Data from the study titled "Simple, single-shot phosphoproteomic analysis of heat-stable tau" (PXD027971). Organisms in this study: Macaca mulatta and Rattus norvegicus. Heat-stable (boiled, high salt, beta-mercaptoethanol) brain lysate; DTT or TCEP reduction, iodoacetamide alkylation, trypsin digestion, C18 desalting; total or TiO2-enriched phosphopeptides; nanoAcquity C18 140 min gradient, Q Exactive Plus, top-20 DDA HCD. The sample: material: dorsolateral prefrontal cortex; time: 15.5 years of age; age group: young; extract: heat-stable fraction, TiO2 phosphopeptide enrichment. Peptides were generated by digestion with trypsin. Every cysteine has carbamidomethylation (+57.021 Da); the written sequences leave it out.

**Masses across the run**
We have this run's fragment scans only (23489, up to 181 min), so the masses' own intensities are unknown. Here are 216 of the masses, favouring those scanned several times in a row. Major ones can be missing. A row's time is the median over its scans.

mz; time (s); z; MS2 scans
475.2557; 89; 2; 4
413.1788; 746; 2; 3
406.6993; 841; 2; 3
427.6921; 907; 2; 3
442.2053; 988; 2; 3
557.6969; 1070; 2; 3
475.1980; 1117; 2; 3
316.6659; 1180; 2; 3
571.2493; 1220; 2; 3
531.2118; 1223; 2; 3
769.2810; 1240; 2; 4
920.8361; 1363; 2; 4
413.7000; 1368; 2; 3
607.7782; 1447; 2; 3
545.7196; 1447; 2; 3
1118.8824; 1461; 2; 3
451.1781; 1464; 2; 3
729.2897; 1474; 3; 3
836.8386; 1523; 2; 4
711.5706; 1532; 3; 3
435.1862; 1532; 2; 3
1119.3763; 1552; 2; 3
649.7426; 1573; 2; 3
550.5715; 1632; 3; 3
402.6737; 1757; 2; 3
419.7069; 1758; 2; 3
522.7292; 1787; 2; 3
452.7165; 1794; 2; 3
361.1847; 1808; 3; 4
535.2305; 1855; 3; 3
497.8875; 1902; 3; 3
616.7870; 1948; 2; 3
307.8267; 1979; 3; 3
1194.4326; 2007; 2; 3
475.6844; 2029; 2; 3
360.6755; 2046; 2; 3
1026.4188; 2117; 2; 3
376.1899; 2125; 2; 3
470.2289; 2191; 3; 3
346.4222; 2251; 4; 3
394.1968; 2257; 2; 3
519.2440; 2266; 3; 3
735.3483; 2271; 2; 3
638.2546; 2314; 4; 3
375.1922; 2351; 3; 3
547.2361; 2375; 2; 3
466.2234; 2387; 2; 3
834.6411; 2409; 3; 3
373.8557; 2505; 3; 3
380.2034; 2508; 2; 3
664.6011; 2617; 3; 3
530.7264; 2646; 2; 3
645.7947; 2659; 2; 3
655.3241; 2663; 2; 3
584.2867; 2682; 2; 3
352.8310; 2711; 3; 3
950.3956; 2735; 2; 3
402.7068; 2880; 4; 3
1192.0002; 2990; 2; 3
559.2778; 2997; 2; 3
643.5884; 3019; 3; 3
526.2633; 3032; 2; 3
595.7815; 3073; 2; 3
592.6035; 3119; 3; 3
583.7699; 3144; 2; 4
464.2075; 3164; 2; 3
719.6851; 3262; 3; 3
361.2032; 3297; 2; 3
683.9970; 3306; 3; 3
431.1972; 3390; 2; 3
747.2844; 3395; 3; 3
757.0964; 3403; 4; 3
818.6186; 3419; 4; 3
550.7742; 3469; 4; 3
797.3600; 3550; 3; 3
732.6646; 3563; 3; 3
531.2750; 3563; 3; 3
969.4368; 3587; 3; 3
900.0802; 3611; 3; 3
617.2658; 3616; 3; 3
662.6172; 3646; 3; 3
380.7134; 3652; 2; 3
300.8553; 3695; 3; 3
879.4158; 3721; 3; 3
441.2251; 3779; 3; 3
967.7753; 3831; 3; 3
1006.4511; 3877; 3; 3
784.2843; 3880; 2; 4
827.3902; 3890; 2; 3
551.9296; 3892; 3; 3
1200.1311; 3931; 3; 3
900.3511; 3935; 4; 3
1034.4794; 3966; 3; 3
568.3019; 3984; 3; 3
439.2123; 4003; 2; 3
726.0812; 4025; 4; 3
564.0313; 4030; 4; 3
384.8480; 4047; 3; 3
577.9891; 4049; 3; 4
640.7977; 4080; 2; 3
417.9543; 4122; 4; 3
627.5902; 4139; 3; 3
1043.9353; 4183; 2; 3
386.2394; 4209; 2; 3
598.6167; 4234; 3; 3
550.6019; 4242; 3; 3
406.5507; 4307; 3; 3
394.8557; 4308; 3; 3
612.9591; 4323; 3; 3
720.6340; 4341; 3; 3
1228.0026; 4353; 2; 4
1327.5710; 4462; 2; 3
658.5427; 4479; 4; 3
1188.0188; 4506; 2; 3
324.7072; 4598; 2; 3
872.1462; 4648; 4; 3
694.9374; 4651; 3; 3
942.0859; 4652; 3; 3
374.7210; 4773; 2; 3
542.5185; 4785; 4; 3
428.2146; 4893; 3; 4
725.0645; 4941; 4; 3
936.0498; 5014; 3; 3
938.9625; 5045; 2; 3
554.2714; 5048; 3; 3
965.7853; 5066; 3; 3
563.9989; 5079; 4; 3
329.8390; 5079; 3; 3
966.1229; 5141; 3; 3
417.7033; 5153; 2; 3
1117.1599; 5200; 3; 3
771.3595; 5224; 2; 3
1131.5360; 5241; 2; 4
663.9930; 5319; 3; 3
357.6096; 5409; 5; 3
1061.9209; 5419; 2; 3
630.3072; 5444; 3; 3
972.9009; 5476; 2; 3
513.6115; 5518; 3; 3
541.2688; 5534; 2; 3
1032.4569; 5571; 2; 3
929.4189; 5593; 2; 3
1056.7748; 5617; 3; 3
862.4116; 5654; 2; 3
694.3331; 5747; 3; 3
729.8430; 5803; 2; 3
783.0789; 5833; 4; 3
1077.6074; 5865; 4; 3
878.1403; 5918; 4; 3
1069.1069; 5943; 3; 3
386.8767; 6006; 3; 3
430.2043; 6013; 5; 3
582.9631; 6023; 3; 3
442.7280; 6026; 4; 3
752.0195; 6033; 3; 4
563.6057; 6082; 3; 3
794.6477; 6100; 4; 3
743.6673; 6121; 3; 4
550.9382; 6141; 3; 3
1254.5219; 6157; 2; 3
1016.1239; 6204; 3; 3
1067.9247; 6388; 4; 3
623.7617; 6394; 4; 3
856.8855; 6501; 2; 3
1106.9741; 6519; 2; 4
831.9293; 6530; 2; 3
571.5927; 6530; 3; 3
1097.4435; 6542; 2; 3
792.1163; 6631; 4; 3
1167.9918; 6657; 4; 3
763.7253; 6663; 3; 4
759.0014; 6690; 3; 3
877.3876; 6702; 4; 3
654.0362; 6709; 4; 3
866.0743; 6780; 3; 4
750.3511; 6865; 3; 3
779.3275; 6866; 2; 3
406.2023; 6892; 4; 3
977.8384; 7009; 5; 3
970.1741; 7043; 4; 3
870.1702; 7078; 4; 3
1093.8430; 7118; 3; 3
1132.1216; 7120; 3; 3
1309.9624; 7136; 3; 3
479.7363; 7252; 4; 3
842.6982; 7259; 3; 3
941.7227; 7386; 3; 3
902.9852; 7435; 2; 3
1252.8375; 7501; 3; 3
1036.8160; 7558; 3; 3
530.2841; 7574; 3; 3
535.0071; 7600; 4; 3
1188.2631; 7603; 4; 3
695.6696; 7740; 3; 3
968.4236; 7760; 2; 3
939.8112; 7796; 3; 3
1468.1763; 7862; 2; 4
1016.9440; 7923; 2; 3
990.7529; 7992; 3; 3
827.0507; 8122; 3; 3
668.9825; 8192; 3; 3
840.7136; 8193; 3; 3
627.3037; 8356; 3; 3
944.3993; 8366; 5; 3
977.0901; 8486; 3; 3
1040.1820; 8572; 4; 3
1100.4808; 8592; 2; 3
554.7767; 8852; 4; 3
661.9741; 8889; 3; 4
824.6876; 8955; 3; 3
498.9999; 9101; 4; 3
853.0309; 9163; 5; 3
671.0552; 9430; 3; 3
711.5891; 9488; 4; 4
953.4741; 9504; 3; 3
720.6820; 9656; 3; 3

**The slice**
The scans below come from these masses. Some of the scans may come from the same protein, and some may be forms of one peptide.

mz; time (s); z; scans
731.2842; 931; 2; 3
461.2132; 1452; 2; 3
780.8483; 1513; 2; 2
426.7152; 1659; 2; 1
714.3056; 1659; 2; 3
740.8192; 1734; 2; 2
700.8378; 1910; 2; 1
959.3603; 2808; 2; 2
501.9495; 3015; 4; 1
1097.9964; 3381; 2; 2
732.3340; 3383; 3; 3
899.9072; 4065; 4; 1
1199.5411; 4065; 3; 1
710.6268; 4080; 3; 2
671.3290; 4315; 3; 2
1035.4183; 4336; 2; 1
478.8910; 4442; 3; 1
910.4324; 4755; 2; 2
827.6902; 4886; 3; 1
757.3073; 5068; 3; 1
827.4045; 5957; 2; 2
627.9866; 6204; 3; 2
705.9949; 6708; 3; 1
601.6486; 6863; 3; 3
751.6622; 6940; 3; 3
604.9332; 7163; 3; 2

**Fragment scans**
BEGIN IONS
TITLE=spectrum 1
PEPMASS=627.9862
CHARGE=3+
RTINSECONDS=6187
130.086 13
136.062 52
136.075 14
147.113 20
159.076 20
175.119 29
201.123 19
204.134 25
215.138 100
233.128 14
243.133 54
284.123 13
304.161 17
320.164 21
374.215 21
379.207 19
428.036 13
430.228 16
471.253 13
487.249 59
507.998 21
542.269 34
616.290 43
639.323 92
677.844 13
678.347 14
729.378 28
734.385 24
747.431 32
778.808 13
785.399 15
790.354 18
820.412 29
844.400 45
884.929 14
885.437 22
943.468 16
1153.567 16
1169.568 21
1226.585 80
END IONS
Fragment assignments: y1 = 147.113, y2 = 204.134, y4 = 430.228, y5 = 487.249, y6 = 616.290, y7 = 729.378, y8 = 844.400, y9 = 943.468, y11 = 1169.568, y12 = 1226.585, y13^2 = 677.844, y14^2 = 734.385, y16^2 = 820.412, y17^2 = 884.929, b2 = 243.133, b11 = 1153.567, y1-17 = 130.086, a2 = 215.138, internal-GPE = 284.123, y13^2 iso1 = 678.347, y17^2 iso1 = 885.437
Top hit: LEGDLKGPEVDIEGPEGK
Assignment confidence: near certain, 99%
Competing matches: none found

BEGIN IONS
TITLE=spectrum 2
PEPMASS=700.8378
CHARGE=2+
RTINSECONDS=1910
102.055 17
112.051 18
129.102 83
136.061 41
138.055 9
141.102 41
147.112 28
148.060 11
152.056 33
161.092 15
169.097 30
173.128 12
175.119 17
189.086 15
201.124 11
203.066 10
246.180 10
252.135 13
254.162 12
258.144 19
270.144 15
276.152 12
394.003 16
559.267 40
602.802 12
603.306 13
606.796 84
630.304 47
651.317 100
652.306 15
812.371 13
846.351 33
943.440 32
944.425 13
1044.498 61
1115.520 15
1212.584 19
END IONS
Fragment assignments: y1 = 147.112, y2 = 276.152, y5 = 559.267, y6 = 630.304, y9 = 943.440, y10 = 1044.498, y11 = 1115.520, y12 = 1212.584, y12^2 = 606.796, b2 = 189.086, y1-18 = 129.102, y8-17 = 812.371, a2 = 161.092, a3 = 258.144, internal-PA-28 = 141.102, internal-PA = 169.097, internal-PAT = 270.144, imm. E = 102.055
Top hit: TSPATNQAAGPEEK
Assignment confidence: near certain, 99%
Competing matches: none found

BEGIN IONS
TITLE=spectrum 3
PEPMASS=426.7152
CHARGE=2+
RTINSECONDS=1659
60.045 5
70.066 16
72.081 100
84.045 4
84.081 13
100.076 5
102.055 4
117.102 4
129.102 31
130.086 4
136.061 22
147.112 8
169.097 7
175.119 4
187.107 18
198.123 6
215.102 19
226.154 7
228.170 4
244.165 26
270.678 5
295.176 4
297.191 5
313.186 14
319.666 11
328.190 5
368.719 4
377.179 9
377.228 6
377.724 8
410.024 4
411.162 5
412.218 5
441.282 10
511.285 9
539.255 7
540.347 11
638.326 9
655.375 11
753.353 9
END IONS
Fragment assignments: y1 = 147.112, y2 = 244.165, y3 = 411.162, y4 = 539.255, y5 = 638.326, y5^2 = 319.666, y6 = 753.353, y6^2 = 377.179, b2 = 215.102, y1-18 = 129.102, y1-17 = 130.086, y2-18 = 226.154, y3-98 = 313.186, y4-98 = 441.282, y5-98 = 540.347, y5-98^2 = 270.678, y6-98 = 655.375, y6-98^2 = 328.190, b5-98 = 511.285, a2 = 187.107, parent-98^2 = 377.724, internal-VK = 228.170, imm. P = 70.066, imm. V = 72.081, imm. K-17 = 84.081
Top hit: VDVKS(+79.97)PK
Assignment confidence: near certain, 99%
Competing matches: none found

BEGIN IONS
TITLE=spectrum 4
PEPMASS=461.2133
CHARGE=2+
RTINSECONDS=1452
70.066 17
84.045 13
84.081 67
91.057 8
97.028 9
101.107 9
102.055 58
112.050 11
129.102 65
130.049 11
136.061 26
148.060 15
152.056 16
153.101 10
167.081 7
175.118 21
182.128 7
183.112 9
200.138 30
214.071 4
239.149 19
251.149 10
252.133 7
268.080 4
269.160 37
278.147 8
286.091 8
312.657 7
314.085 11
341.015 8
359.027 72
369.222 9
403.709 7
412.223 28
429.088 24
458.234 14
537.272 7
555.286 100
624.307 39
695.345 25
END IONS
Fragment assignments: y1 = 175.118, y4 = 458.234, y5 = 555.286, y5^2 = 278.147, b2 = 200.138, y5-18 = 537.272, y6-98 = 624.307, y6-98^2 = 312.657, y7-98 = 695.345, b2-18 = 182.128, b2-17 = 183.112, b3-98 = 269.160, a1 = 101.107, parent-98^2 = 412.223, internal-PPG = 252.133, imm. P = 70.066, imm. E-18 = 84.045, imm. K-17 = 84.081, imm. E = 102.055
Top hit: KAS(+79.97)PPGER
Assignment confidence: near certain, 99%
Competing matches: none found

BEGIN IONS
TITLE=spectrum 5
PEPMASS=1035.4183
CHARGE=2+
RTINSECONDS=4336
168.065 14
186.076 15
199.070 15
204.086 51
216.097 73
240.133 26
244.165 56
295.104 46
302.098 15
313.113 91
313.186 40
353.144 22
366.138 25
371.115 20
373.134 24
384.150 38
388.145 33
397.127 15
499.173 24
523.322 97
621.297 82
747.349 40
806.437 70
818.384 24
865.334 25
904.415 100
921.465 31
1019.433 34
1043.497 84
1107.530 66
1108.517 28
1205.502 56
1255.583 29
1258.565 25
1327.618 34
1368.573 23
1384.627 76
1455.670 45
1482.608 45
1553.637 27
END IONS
Fragment assignments: y2 = 244.165, y5 = 621.297, y8 = 904.415, y9 = 1019.433, y11 = 1205.502, y12 = 1368.573, y14 = 1482.608, y15 = 1553.637, b2 = 216.097, b4 = 388.145, b9 = 865.334, y3-98 = 313.186, y5-98 = 523.322, y8-98 = 806.437, y9-98 = 921.465, y11-98 = 1107.530, y13-98 = 1327.618, y14-98 = 1384.627, y15-98 = 1455.670, b2-17 = 199.070, b4-17 = 371.115, b5-18 = 499.173, internal-GDE = 302.098, internal-GDEA = 373.134
Top hit: SQGDEAGGYGEDGPEPLS(+79.97)PK
Assignment confidence: near certain, 99%
Competing matches: none found

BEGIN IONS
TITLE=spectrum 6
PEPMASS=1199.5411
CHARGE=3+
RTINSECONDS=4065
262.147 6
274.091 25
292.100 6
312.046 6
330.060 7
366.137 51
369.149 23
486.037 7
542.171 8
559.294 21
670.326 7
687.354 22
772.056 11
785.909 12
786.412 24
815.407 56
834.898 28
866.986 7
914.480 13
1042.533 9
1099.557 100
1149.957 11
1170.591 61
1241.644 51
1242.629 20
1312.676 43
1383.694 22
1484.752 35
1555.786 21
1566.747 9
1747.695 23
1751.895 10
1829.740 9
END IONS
Fragment assignments: y4 = 559.294, y5 = 687.354, y6 = 815.407, y7 = 914.480, y8 = 1042.533, y9 = 1099.557, y10 = 1170.591, y11 = 1241.644, y12 = 1312.676, y13 = 1383.694, y14 = 1484.752, y15 = 1555.786, y17 = 1751.895, y24^2 = 1242.629, y5-17 = 670.326, b6-98 = 369.149, b21-98 = 1747.695
Top hit: GGAGGS(+79.97)PSSSSGSGSSREDSAPVATAAAAGQVQQQQQR
Assignment confidence: toss-up, 50%
Competing matches: GGAGGSPSSS(+79.97)SGSGSSREDSAPVATAAAAGQVQQQQQR (long shot, 5%); GGAGGSPSS(+79.97)SSGSGSSREDSAPVATAAAAGQVQQQQQR (long shot, 5%); GGAGGSPSSSS(+79.97)GSGSSREDSAPVATAAAAGQVQQQQQR (long shot, 5%)

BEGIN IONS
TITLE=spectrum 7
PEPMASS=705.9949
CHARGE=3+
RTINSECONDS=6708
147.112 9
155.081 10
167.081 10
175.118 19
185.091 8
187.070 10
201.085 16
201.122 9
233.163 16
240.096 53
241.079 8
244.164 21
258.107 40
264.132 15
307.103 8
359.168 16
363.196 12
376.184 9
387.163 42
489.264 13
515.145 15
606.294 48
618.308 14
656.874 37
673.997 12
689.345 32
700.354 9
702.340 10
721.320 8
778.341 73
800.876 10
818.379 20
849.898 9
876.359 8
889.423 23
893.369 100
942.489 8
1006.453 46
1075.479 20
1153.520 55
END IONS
Fragment assignments: y1 = 147.112, y2 = 244.164, y5 = 489.264, y6 = 618.308, y7 = 689.345, y8 = 818.379, y9 = 889.423, y11 = 1075.479, b8-98 = 700.354, b10-98 = 942.489
Top hit: S(+79.97)SKASLGSLEGEAEAEASSPK via the M+1 peak
Assignment confidence: toss-up, 50%
Competing matches: SSKAS(+79.97)LGSLEGEAEAEASSPK via the M+1 peak (long shot, 20%); SSKASLGS(+79.97)LEGEAEAEASSPK via the M+1 peak (long shot, 10%); SS(+79.97)KASLGSLEGEAEAEASSPK via the M+1 peak (long shot, 10%)

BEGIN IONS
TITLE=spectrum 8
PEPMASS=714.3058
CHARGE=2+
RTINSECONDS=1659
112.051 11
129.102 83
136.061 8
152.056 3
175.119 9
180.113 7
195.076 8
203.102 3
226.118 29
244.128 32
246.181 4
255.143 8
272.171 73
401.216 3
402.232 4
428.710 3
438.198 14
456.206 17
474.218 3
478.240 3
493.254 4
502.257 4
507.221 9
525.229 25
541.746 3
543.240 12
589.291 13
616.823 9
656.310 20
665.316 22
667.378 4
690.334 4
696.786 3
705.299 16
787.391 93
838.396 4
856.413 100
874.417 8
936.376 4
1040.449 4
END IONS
Fragment assignments: y1 = 175.119, y2 = 272.171, y3 = 401.216, y4 = 502.257, y5 = 589.291, y6 = 690.334, y7 = 787.391, y9^2 = 541.746, b4 = 474.218, y2-17 = 255.143, y8-98 = 856.413, y8-18 = 936.376, y8-98^2 = 428.710, b4-18 = 456.206, b5-98 = 543.240, a2 = 203.102, parent-98^2 = 665.316, parent-18^2 = 705.299, internal-DK = 244.128
Top hit: ETDKS(+79.97)PTSTEPR
Assignment confidence: near certain, 99%
Competing matches: none found

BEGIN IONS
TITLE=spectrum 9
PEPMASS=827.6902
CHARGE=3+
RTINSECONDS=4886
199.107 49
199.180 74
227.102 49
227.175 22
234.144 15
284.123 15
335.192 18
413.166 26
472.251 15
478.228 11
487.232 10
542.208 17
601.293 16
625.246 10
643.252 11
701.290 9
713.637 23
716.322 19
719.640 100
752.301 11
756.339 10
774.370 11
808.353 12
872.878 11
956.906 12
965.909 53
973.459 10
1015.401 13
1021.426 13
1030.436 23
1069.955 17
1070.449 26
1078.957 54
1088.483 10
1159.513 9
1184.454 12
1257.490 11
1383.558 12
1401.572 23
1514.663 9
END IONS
Fragment assignments: y2 = 234.144, y3 = 335.192, y4 = 472.251, y5 = 601.293, y6 = 716.322, y8 = 973.459, y8^2 = 487.232, y9 = 1088.483, y19^3 = 752.301, b2 = 227.175, y8-18^2 = 478.228, y12-98 = 1401.572, y12-98^2 = 701.290, y13-98 = 1514.663, y14-98^2 = 808.353, y15-98^2 = 872.878, y17-98^2 = 965.909, y18-98^2 = 1030.436, y19-98^2 = 1078.957, a2 = 199.180, internal-PE-28 = 199.107, internal-PE = 227.102, internal-PEG = 284.123, internal-PEGE = 413.166, internal-PEGEE = 542.208, internal-PEGEET = 643.252
Top hit: LLPEGEETLES(+79.97)DDEKDEHTSK
Assignment confidence: near certain, 98%
Competing matches: none found

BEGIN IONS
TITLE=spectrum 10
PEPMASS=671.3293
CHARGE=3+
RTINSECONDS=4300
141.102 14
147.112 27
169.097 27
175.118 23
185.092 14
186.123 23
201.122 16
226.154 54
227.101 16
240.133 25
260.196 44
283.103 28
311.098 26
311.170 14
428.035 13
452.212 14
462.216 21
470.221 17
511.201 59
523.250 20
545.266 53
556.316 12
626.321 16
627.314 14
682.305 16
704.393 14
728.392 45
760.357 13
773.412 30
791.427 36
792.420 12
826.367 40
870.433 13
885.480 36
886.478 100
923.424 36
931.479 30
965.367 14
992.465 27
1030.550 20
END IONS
Fragment assignments: y1 = 147.112, y2 = 260.196, y7 = 704.393, y8 = 791.427, b2 = 186.123, b10 = 870.433, y8-18 = 773.412, b2-17 = 169.097, b8-18 = 626.321, b8-17 = 627.314
Top hit: GKGGVTGSPEAS(+79.97)ISGSKGDLK
Assignment confidence: likely, 75%
Competing matches: GKGGVTGS(+79.97)PEASISGSKGDLK (long shot, 10%); GKGGVTGSPEASIS(+79.97)GSKGDLK (long shot, 5%)

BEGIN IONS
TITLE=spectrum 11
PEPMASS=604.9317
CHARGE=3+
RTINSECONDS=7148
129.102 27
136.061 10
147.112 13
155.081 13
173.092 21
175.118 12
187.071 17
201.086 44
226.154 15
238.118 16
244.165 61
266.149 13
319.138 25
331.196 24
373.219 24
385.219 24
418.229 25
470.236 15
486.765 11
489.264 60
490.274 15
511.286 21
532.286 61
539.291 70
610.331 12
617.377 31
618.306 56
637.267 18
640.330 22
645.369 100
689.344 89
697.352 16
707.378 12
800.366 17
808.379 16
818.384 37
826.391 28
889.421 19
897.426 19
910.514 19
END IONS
Fragment assignments: y1 = 147.112, y2 = 244.165, y3 = 331.196, y4 = 418.229, y5 = 489.264, y6 = 618.306, y7 = 689.344, y8 = 818.384, y9 = 889.421, y1-18 = 129.102, y2-18 = 226.154, y8-18 = 800.366, b6-98 = 511.286, b7-98 = 640.330, b8-98 = 697.352, b9-98 = 826.391, b10-98 = 897.426, internal-EA-28 = 173.092, internal-EG = 187.071, internal-EA = 201.086
Top hit: ASLGS(+79.97)LEGEAEAEASSPK
Assignment confidence: toss-up, 55%
Competing matches: AS(+79.97)LGSLEGEAEAEASSPK (long shot, 35%)

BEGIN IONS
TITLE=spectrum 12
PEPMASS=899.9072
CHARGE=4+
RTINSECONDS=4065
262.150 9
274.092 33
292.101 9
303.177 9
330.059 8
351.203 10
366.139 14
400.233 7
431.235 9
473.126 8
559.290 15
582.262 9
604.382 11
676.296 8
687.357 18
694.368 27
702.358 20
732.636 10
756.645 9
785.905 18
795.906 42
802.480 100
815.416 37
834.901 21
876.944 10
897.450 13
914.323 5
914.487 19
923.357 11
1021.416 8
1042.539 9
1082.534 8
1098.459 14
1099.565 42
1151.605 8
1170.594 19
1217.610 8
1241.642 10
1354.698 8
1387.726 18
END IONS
Fragment assignments: y2 = 303.177, y3 = 431.235, y4 = 559.290, y5 = 687.357, y6 = 815.416, y7 = 914.487, y8 = 1042.539, y9 = 1099.565, y10 = 1170.594, y11 = 1241.642, b21^2 = 923.357, b23^2 = 1021.416, y7-17 = 897.450, y9-17 = 1082.534, b25-18^2 = 1098.459
Top hit: GGAGGS(+79.97)PSSSSGSGSSREDSAPVATAAAAGQVQQQQQR
Assignment confidence: long shot, 35%
Competing matches: GGAGGSPS(+79.97)SSSGSGSSREDSAPVATAAAAGQVQQQQQR (long shot, 10%); GGAGGSPSS(+79.97)SSGSGSSREDSAPVATAAAAGQVQQQQQR (long shot, 5%); GGAGGSPSSS(+79.97)SGSGSSREDSAPVATAAAAGQVQQQQQR (long shot, 5%)

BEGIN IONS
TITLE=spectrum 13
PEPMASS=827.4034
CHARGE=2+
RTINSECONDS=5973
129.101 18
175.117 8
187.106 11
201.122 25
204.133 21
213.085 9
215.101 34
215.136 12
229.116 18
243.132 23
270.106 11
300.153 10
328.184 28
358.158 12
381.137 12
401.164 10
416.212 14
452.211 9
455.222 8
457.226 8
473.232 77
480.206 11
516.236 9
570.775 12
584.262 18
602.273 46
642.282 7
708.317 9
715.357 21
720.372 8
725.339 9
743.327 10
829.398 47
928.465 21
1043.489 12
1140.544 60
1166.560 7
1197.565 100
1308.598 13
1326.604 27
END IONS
Fragment assignments: y2 = 204.133, y4 = 416.212, y5 = 473.232, y6 = 602.273, y7 = 715.357, y8 = 829.398, y9 = 928.465, y10 = 1043.489, y11 = 1140.544, y11^2 = 570.775, y12 = 1197.565, y13 = 1326.604, b2 = 215.101, b3 = 328.184, b4 = 457.226, y1-18 = 129.101, y5-18 = 455.222, y6-18 = 584.262, y13-18 = 1308.598, b7-18 = 708.317, a2 = 187.106, internal-DI-28 = 201.122, internal-PD = 213.085, internal-IE-28 = 215.136, internal-DI = 229.116, internal-IE = 243.132, internal-GPD = 270.106, internal-IEG = 300.153, internal-DIE = 358.158
Top hit: VDIEGPDVNIEGPDGK
Assignment confidence: near certain, 99%
Competing matches: none found

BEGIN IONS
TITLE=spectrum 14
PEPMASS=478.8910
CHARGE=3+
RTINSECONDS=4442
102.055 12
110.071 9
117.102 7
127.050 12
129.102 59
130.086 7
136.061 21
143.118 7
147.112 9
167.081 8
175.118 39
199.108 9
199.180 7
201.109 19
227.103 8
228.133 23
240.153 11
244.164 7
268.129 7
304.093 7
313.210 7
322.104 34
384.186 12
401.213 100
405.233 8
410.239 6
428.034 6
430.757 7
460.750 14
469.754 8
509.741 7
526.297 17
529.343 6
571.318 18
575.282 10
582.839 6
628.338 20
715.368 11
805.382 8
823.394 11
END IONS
Fragment assignments: y1 = 175.118, y3 = 401.213, y3^2 = 201.109, y5 = 571.318, y6 = 628.338, y7 = 715.368, b2 = 228.133, y3-17 = 384.186, b4-98 = 410.239, b9-98 = 823.394, internal-PE-28 = 199.108, internal-PE = 227.103, imm. E = 102.055
Top hit: VQIS(+79.97)PDSGGLPER
Assignment confidence: near certain, 98%
Competing matches: none found

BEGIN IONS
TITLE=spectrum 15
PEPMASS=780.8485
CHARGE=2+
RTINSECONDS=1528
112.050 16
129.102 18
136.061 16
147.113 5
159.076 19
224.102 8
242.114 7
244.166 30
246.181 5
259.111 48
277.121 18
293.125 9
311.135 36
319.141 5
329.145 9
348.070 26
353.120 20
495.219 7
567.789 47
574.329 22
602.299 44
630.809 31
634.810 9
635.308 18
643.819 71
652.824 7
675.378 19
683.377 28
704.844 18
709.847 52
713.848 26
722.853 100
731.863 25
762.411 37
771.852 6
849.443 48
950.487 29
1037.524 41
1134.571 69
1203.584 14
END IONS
Fragment assignments: y1 = 147.113, y2 = 244.166, y5 = 574.329, y6 = 675.378, y7 = 762.411, y8 = 849.443, y9 = 950.487, y10 = 1037.524, y11 = 1134.571, y11^2 = 567.789, b2 = 159.076, y1-18 = 129.102, y12-98^2 = 602.299, y13-98^2 = 652.824, b3-18 = 242.114, b4-98 = 329.145, parent-98^2 = 731.863
Top hit: ASTS(+79.97)PSTSSTSSRPK
Assignment confidence: near certain, 98%
Competing matches: none found

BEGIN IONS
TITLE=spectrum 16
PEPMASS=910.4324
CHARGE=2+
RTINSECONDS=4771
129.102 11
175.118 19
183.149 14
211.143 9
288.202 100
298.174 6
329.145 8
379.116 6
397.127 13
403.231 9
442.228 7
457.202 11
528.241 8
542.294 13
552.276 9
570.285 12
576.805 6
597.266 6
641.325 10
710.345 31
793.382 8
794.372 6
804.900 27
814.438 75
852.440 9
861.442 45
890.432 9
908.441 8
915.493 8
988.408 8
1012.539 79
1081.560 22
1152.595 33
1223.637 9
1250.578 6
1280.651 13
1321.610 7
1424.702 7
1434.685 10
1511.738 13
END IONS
Fragment assignments: y1 = 175.118, y2 = 288.202, y3 = 403.231, y8 = 814.438, y9 = 915.493, y10 = 1012.539, y12 = 1250.578, y13 = 1321.610, b2 = 211.143, b3 = 298.174, b5 = 442.228, b7 = 570.285, b8 = 641.325, y11-98 = 1081.560, y12-98 = 1152.595, y12-98^2 = 576.805, y13-98 = 1223.637, y14-98 = 1280.651, y16-98 = 1424.702, y17-98 = 1511.738, y18-98^2 = 804.900, b7-18 = 552.276, b9-98 = 710.345, b11-98 = 908.441, b11-18 = 988.408, b17-98 = 1434.685, a2 = 183.149, a7 = 542.294, parent-98^2 = 861.442, internal-PSGS = 329.145, internal-PSGSGA = 457.202
Top hit: LPSGSGAAS(+79.97)PTPGSAVDIR
Assignment confidence: near certain, 99%
Competing matches: none found

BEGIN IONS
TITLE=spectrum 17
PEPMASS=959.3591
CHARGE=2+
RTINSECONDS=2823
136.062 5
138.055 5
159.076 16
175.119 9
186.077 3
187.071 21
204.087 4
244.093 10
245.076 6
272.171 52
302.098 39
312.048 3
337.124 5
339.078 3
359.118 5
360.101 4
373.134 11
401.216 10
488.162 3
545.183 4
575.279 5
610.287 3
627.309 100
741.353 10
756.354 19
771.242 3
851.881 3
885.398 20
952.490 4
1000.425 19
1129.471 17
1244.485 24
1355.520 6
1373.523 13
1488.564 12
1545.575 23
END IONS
Fragment assignments: y1 = 175.119, y2 = 272.171, y3 = 401.216, y5 = 627.309, y6 = 756.354, y7 = 885.398, y8 = 1000.425, y9 = 1129.471, y10 = 1244.485, y11 = 1373.523, y12 = 1488.564, y13 = 1545.575, b2 = 187.071, b3 = 302.098, b4 = 373.134, b6 = 545.183, y5-17 = 610.287, y11-18 = 1355.520, b8-18 = 771.242, a2 = 159.076, internal-DAG = 244.093, internal-DE = 245.076, internal-DAGD = 359.118, internal-DED = 360.101
Top hit: DADAGDEDEDEEPEEPR
Assignment confidence: near certain, 99%
Competing matches: none found

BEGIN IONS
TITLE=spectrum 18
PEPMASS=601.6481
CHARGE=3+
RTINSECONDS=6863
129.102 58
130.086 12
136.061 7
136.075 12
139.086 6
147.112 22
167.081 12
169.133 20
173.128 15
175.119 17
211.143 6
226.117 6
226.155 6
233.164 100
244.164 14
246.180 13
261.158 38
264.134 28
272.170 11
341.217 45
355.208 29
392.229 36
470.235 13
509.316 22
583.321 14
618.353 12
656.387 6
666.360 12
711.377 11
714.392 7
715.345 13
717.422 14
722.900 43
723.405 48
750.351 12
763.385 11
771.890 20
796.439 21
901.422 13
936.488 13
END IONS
Fragment assignments: y1 = 147.112, y3 = 355.208, y4 = 470.235, y5 = 583.321, y6 = 711.377, y8 = 936.488, y12^2 = 715.345, y13^2 = 771.890, b2 = 261.158, y1-18 = 129.102, y1-17 = 130.086, y12-98^2 = 666.360, y13-98^2 = 722.900, y13-17^2 = 763.385, y14-98^2 = 796.439, a2 = 233.164, internal-PQ = 226.117, y13-98^2 iso1 = 723.405
Top hit: LFIIRGS(+79.97)PQQIDHAK
Assignment confidence: near certain, 99%
Competing matches: none found

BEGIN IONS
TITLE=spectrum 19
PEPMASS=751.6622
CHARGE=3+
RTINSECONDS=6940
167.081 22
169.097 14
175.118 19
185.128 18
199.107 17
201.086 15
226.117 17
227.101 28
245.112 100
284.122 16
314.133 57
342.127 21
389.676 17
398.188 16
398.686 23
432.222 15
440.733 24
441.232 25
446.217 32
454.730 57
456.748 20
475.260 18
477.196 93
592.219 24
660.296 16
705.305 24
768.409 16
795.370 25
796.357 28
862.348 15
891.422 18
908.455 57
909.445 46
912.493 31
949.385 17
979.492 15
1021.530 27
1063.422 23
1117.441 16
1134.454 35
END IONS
Fragment assignments: y2 = 245.112, b7 = 795.370, b7^2 = 398.188, b8 = 908.455, b8^2 = 454.730, b9 = 1021.530, y2-18 = 227.101, y3-98 = 314.133, y4-98 = 477.196, y5-98 = 592.219, y6-98 = 705.305, y9-98 = 1063.422, y10-98 = 1134.454, b7-17^2 = 389.676, b8-17 = 891.422, b8-17^2 = 446.217, internal-AL = 185.128, internal-EA = 201.086
Top hit: HKQNSEALIANDELDYS(+79.97)PE
Assignment confidence: near certain, 99%
Competing matches: none found

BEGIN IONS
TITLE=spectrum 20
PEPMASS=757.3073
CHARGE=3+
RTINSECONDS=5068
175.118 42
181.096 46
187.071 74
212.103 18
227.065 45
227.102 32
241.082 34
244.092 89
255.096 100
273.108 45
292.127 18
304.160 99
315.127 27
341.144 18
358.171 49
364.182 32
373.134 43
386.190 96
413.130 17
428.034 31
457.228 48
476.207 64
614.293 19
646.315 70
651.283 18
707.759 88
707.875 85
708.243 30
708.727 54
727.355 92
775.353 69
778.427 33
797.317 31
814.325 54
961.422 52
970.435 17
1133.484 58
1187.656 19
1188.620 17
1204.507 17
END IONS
Fragment assignments: y1 = 175.118, y2 = 304.160, y4 = 476.207, y6 = 646.315, y7 = 775.353, y9 = 961.422, y12 = 1204.507, y13^2 = 651.283, b2 = 273.108, b3 = 386.190, b4 = 457.228, b2-18 = 255.096, internal-GE = 187.071, internal-AGD = 244.092, internal-PAGD = 341.144, internal-GEEG = 373.134
Top hit: (+42.01)-TELASSGGGS(+79.97)PAGDGEEGLGDER
Assignment confidence: likely, 75%
Competing matches: (+42.01)-TELASS(+79.97)GGGSPAGDGEEGLGDER (long shot, 15%); (+42.01)-TELAS(+79.97)SGGGSPAGDGEEGLGDER (long shot, 10%)

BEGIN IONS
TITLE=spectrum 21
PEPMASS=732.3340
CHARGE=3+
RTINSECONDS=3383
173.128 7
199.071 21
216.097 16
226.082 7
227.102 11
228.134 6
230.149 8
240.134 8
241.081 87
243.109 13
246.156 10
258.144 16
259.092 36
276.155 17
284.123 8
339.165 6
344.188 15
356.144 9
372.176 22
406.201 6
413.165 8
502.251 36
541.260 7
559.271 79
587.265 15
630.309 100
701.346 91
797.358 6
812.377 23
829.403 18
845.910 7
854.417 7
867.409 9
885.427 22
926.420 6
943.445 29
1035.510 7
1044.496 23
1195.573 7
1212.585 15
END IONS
Against scan 2, the neutral mass is about 794.32 Da heavier. Recurring here: scan 2's y2, y5, y6, y9, y10 and y12.
Fragment assignments: y2 = 276.155, y4 = 502.251, y5 = 559.271, y6 = 630.309, y7 = 701.346, y8 = 829.403, y9 = 943.445, y10 = 1044.496, y12 = 1212.585, b2 = 259.092, b3 = 372.176, b5 = 587.265, y2-18 = 258.144, y5-18 = 541.260, y8-17 = 812.377, y8-18^2 = 406.201, y9-17 = 926.420, b2-18 = 241.081, b8-98 = 885.427, internal-NT = 216.097, internal-PE = 227.102, internal-LN = 228.134, internal-TK = 230.149, internal-NQ = 243.109, internal-GPE = 284.123, internal-PEE = 356.144, internal-GPEE = 413.165
Top hit: (+42.01)-SELNTKTS(+79.97)PATNQAAGPEEK
Assignment confidence: very likely, 85%
Competing matches: (+42.01)-SELNTKT(+79.97)SPATNQAAGPEEK (long shot, 10%)

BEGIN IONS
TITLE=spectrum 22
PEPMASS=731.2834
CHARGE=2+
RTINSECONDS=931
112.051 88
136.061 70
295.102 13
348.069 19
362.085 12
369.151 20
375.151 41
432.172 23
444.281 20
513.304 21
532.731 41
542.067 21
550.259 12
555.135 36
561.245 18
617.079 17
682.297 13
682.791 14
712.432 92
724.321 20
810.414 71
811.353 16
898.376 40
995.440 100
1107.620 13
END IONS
Fragment assignments: y6 = 550.259, y8 = 724.321, y9 = 811.353, y10 = 898.376, y11 = 995.440, y12-98^2 = 532.731, y13-98^2 = 561.245, b6-98 = 369.151, parent-98^2 = 682.297
Top hit: GGAGGS(+79.97)PSSSSGSGSSR
Assignment confidence: very likely, 90%
Competing matches: none found

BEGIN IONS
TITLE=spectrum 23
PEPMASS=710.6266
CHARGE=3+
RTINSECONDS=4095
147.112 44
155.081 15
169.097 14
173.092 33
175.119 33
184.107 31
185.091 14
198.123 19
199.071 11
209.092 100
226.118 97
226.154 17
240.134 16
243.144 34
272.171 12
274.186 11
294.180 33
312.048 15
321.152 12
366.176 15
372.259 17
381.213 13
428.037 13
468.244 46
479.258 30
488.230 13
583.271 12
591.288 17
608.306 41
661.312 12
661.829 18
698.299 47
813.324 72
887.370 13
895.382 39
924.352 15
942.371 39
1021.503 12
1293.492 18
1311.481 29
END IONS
Fragment assignments: y1 = 147.112, y2 = 294.180, y3 = 381.213, y4 = 468.244, y5 = 583.271, y6 = 698.299, y7 = 813.324, y8 = 942.371, b2 = 243.144, y8-18 = 924.352, y12-98 = 1311.481, y17-98^2 = 895.382, b2-17 = 226.118, b6-17 = 591.288, internal-PG = 155.081, internal-KP = 226.154, internal-PGPN = 366.176, internal-PGPNI = 479.258, internal-PGPNIE = 608.306
Top hit: NKPGPNIES(+79.97)GNEDDDSSFK
Assignment confidence: near certain, 99%
Competing matches: none found

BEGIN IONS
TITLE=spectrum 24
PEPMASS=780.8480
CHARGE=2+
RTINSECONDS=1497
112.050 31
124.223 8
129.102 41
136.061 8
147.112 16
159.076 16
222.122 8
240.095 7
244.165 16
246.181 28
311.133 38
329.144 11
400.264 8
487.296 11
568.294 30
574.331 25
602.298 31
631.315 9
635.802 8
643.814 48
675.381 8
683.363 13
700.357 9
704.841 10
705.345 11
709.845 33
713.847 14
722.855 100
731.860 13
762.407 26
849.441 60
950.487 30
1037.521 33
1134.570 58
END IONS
The same precursor as scan 15. Shared peaks include scan 15's y2, y5, y6, y7, y8, y9, y10 and y11.
Fragment assignments: y1 = 147.112, y2 = 244.165, y3 = 400.264, y4 = 487.296, y5 = 574.331, y6 = 675.381, y7 = 762.407, y8 = 849.441, y9 = 950.487, y10 = 1037.521, y11 = 1134.570, b2 = 159.076, y1-18 = 129.102, y12-98^2 = 602.298, b4-98 = 329.144, parent-98^2 = 731.860
Top hit: ASTS(+79.97)PSTSSTSSRPK
Assignment confidence: near certain, 98%
Competing matches: none found

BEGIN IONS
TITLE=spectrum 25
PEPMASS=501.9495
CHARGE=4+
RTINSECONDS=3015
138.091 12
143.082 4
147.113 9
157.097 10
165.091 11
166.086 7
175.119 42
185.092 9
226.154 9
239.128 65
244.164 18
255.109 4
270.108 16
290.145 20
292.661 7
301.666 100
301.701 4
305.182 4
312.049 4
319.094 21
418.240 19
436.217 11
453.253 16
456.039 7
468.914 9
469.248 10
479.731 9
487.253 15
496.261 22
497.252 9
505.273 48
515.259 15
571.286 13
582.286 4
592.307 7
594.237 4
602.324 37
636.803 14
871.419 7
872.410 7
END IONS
Fragment assignments: no ion series assigned
Top hit: no reliable match

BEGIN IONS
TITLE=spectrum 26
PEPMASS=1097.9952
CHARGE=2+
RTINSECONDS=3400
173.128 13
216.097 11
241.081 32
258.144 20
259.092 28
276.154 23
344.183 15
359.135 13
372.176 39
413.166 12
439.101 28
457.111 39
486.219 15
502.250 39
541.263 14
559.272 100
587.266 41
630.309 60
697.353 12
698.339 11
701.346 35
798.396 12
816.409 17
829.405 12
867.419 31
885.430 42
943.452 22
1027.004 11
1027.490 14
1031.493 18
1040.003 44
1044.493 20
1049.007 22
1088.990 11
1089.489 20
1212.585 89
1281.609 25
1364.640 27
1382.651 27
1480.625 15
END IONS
The same neutral mass as scan 21, at another charge and at about the same time. The peaks in common include scan 21's y4, y5, y6, y7, y8, y9, y10 and y12.
Fragment assignments: y2 = 276.154, y4 = 502.250, y5 = 559.272, y6 = 630.309, y7 = 701.346, y8 = 829.405, y9 = 943.452, y10 = 1044.493, y12 = 1212.585, y14 = 1480.625, b2 = 259.092, b3 = 372.176, b4 = 486.219, b5 = 587.266, b7 = 816.409, y2-18 = 258.144, y5-18 = 541.263, y13-98 = 1281.609, y14-98 = 1382.651, b2-18 = 241.081, b6-18 = 697.353, b6-17 = 698.339, b7-18 = 798.396, b8-98 = 885.430, a3 = 344.183, parent-98^2 = 1049.007, parent-18^2 = 1088.990, parent-17^2 = 1089.489, internal-NT = 216.097, internal-GPEE = 413.166
Top hit: (+42.01)-SELNTKTS(+79.97)PATNQAAGPEEK
Assignment confidence: near certain, 98%
Competing matches: none found

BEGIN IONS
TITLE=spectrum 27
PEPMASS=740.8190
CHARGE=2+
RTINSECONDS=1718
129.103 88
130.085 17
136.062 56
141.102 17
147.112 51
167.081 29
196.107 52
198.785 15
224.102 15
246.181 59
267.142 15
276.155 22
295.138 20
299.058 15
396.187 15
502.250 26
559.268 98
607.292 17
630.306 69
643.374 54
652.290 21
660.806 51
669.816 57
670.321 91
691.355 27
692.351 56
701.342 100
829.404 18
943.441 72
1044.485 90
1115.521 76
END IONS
Relative to scan 2, this peptide measures about 79.96 Da heavier. The peaks in common include that scan's y1, y2, y5, y6, y9, y10 and y11.
Fragment assignments: y1 = 147.112, y2 = 276.155, y4 = 502.250, y5 = 559.268, y6 = 630.306, y7 = 701.342, y8 = 829.404, y9 = 943.441, y10 = 1044.485, y11 = 1115.521, y1-18 = 129.103, y1-17 = 130.085
Top hit: TS(+79.97)PATNQAAGPEEK
Assignment confidence: very likely, 90%
Competing matches: T(+79.97)SPATNQAAGPEEK (long shot, 10%)

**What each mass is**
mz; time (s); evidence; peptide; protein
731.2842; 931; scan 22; GGAGGS(+79.97)PSSSSGSGSSR; PPP1R14C
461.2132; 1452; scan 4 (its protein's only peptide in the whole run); KAS(+79.97)PPGER; DFFA (rests on one peptide)
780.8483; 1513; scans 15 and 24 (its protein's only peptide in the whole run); ASTS(+79.97)PSTSSTSSRPK; PHACTR2 (rests on one peptide)
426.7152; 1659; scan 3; VDVKS(+79.97)PK; AHNAK
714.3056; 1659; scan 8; ETDKS(+79.97)PTSTEPR; CCSAP
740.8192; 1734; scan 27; TS(+79.97)PATNQAAGPEEK (site uncertain); PCP4L1
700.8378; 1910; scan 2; TSPATNQAAGPEEK; PCP4L1
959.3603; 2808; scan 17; DADAGDEDEDEEPEEPR; OGFR
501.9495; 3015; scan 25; not assigned; -
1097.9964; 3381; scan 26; (+42.01)-SELNTKTS(+79.97)PATNQAAGPEEK; PCP4L1
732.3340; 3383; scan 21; (+42.01)-SELNTKTS(+79.97)PATNQAAGPEEK (site uncertain); PCP4L1
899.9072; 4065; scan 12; GGAGGS(+79.97)PSSSSGSGSSREDSAPVATAAAAGQVQQQQQR (only a guess); PPP1R14C, if the peptide is right
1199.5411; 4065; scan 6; GGAGGS(+79.97)PSSSSGSGSSREDSAPVATAAAAGQVQQQQQR (only a guess); PPP1R14C, if the peptide is right
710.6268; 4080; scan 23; NKPGPNIES(+79.97)GNEDDDSSFK; EIF5B
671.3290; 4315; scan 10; GKGGVTGSPEAS(+79.97)ISGSKGDLK (site uncertain); AHNAK
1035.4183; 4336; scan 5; SQGDEAGGYGEDGPEPLS(+79.97)PK; OGFR
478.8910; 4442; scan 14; VQIS(+79.97)PDSGGLPER; KHSRP
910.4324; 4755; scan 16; LPSGSGAAS(+79.97)PTPGSAVDIR; AHNAK
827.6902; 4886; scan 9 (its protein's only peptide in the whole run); LLPEGEETLES(+79.97)DDEKDEHTSK; C1H1orf52 (rests on one peptide)
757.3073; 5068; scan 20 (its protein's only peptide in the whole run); (+42.01)-TELASSGGGS(+79.97)PAGDGEEGLGDER (site uncertain); C2H2-type domain-containing protein (A0A1D5QJ30) (rests on one peptide)
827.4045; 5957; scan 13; VDIEGPDVNIEGPDGK; AHNAK
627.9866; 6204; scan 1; LEGDLKGPEVDIEGPEGK; AHNAK
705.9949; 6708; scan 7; S(+79.97)SKASLGSLEGEAEAEASSPK via the M+1 peak (site uncertain); AHNAK
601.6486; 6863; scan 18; LFIIRGS(+79.97)PQQIDHAK; KHSRP
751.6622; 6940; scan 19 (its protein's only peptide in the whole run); HKQNSEALIANDELDYS(+79.97)PE; SLC7A14 (rests on one peptide)
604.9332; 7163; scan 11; ASLGS(+79.97)LEGEAEAEASSPK (site uncertain); AHNAK

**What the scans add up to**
- Scans 1, 3, 7, 10, 11, 13 and 16: 7 peptides of AHNAK nucleoprotein (AHNAK, F6S2X3). These scans cover residues 209-227, 2481-2496, 4419-4436, 5008-5014 and 5659-5700 of its 5825 residues.
- Scans 2, 21, 26 and 27: 2 peptides of Purkinje cell protein 4-like protein 1 (PCP4L1, H9FYP4). These scans cover residues 2-21 of its 68 residues.
- Scans 5 and 17: 2 peptides of Opioid growth factor receptor (OGFR, F7BWX8). These scans cover residues 93-109 and 421-440 of its 657 residues.
- Scans 14 and 18: 2 peptides of Far upstream element-binding protein 2 (KHSRP, F7G3Z1). These scans cover residues 178-190 and 474-488 of its 711 residues.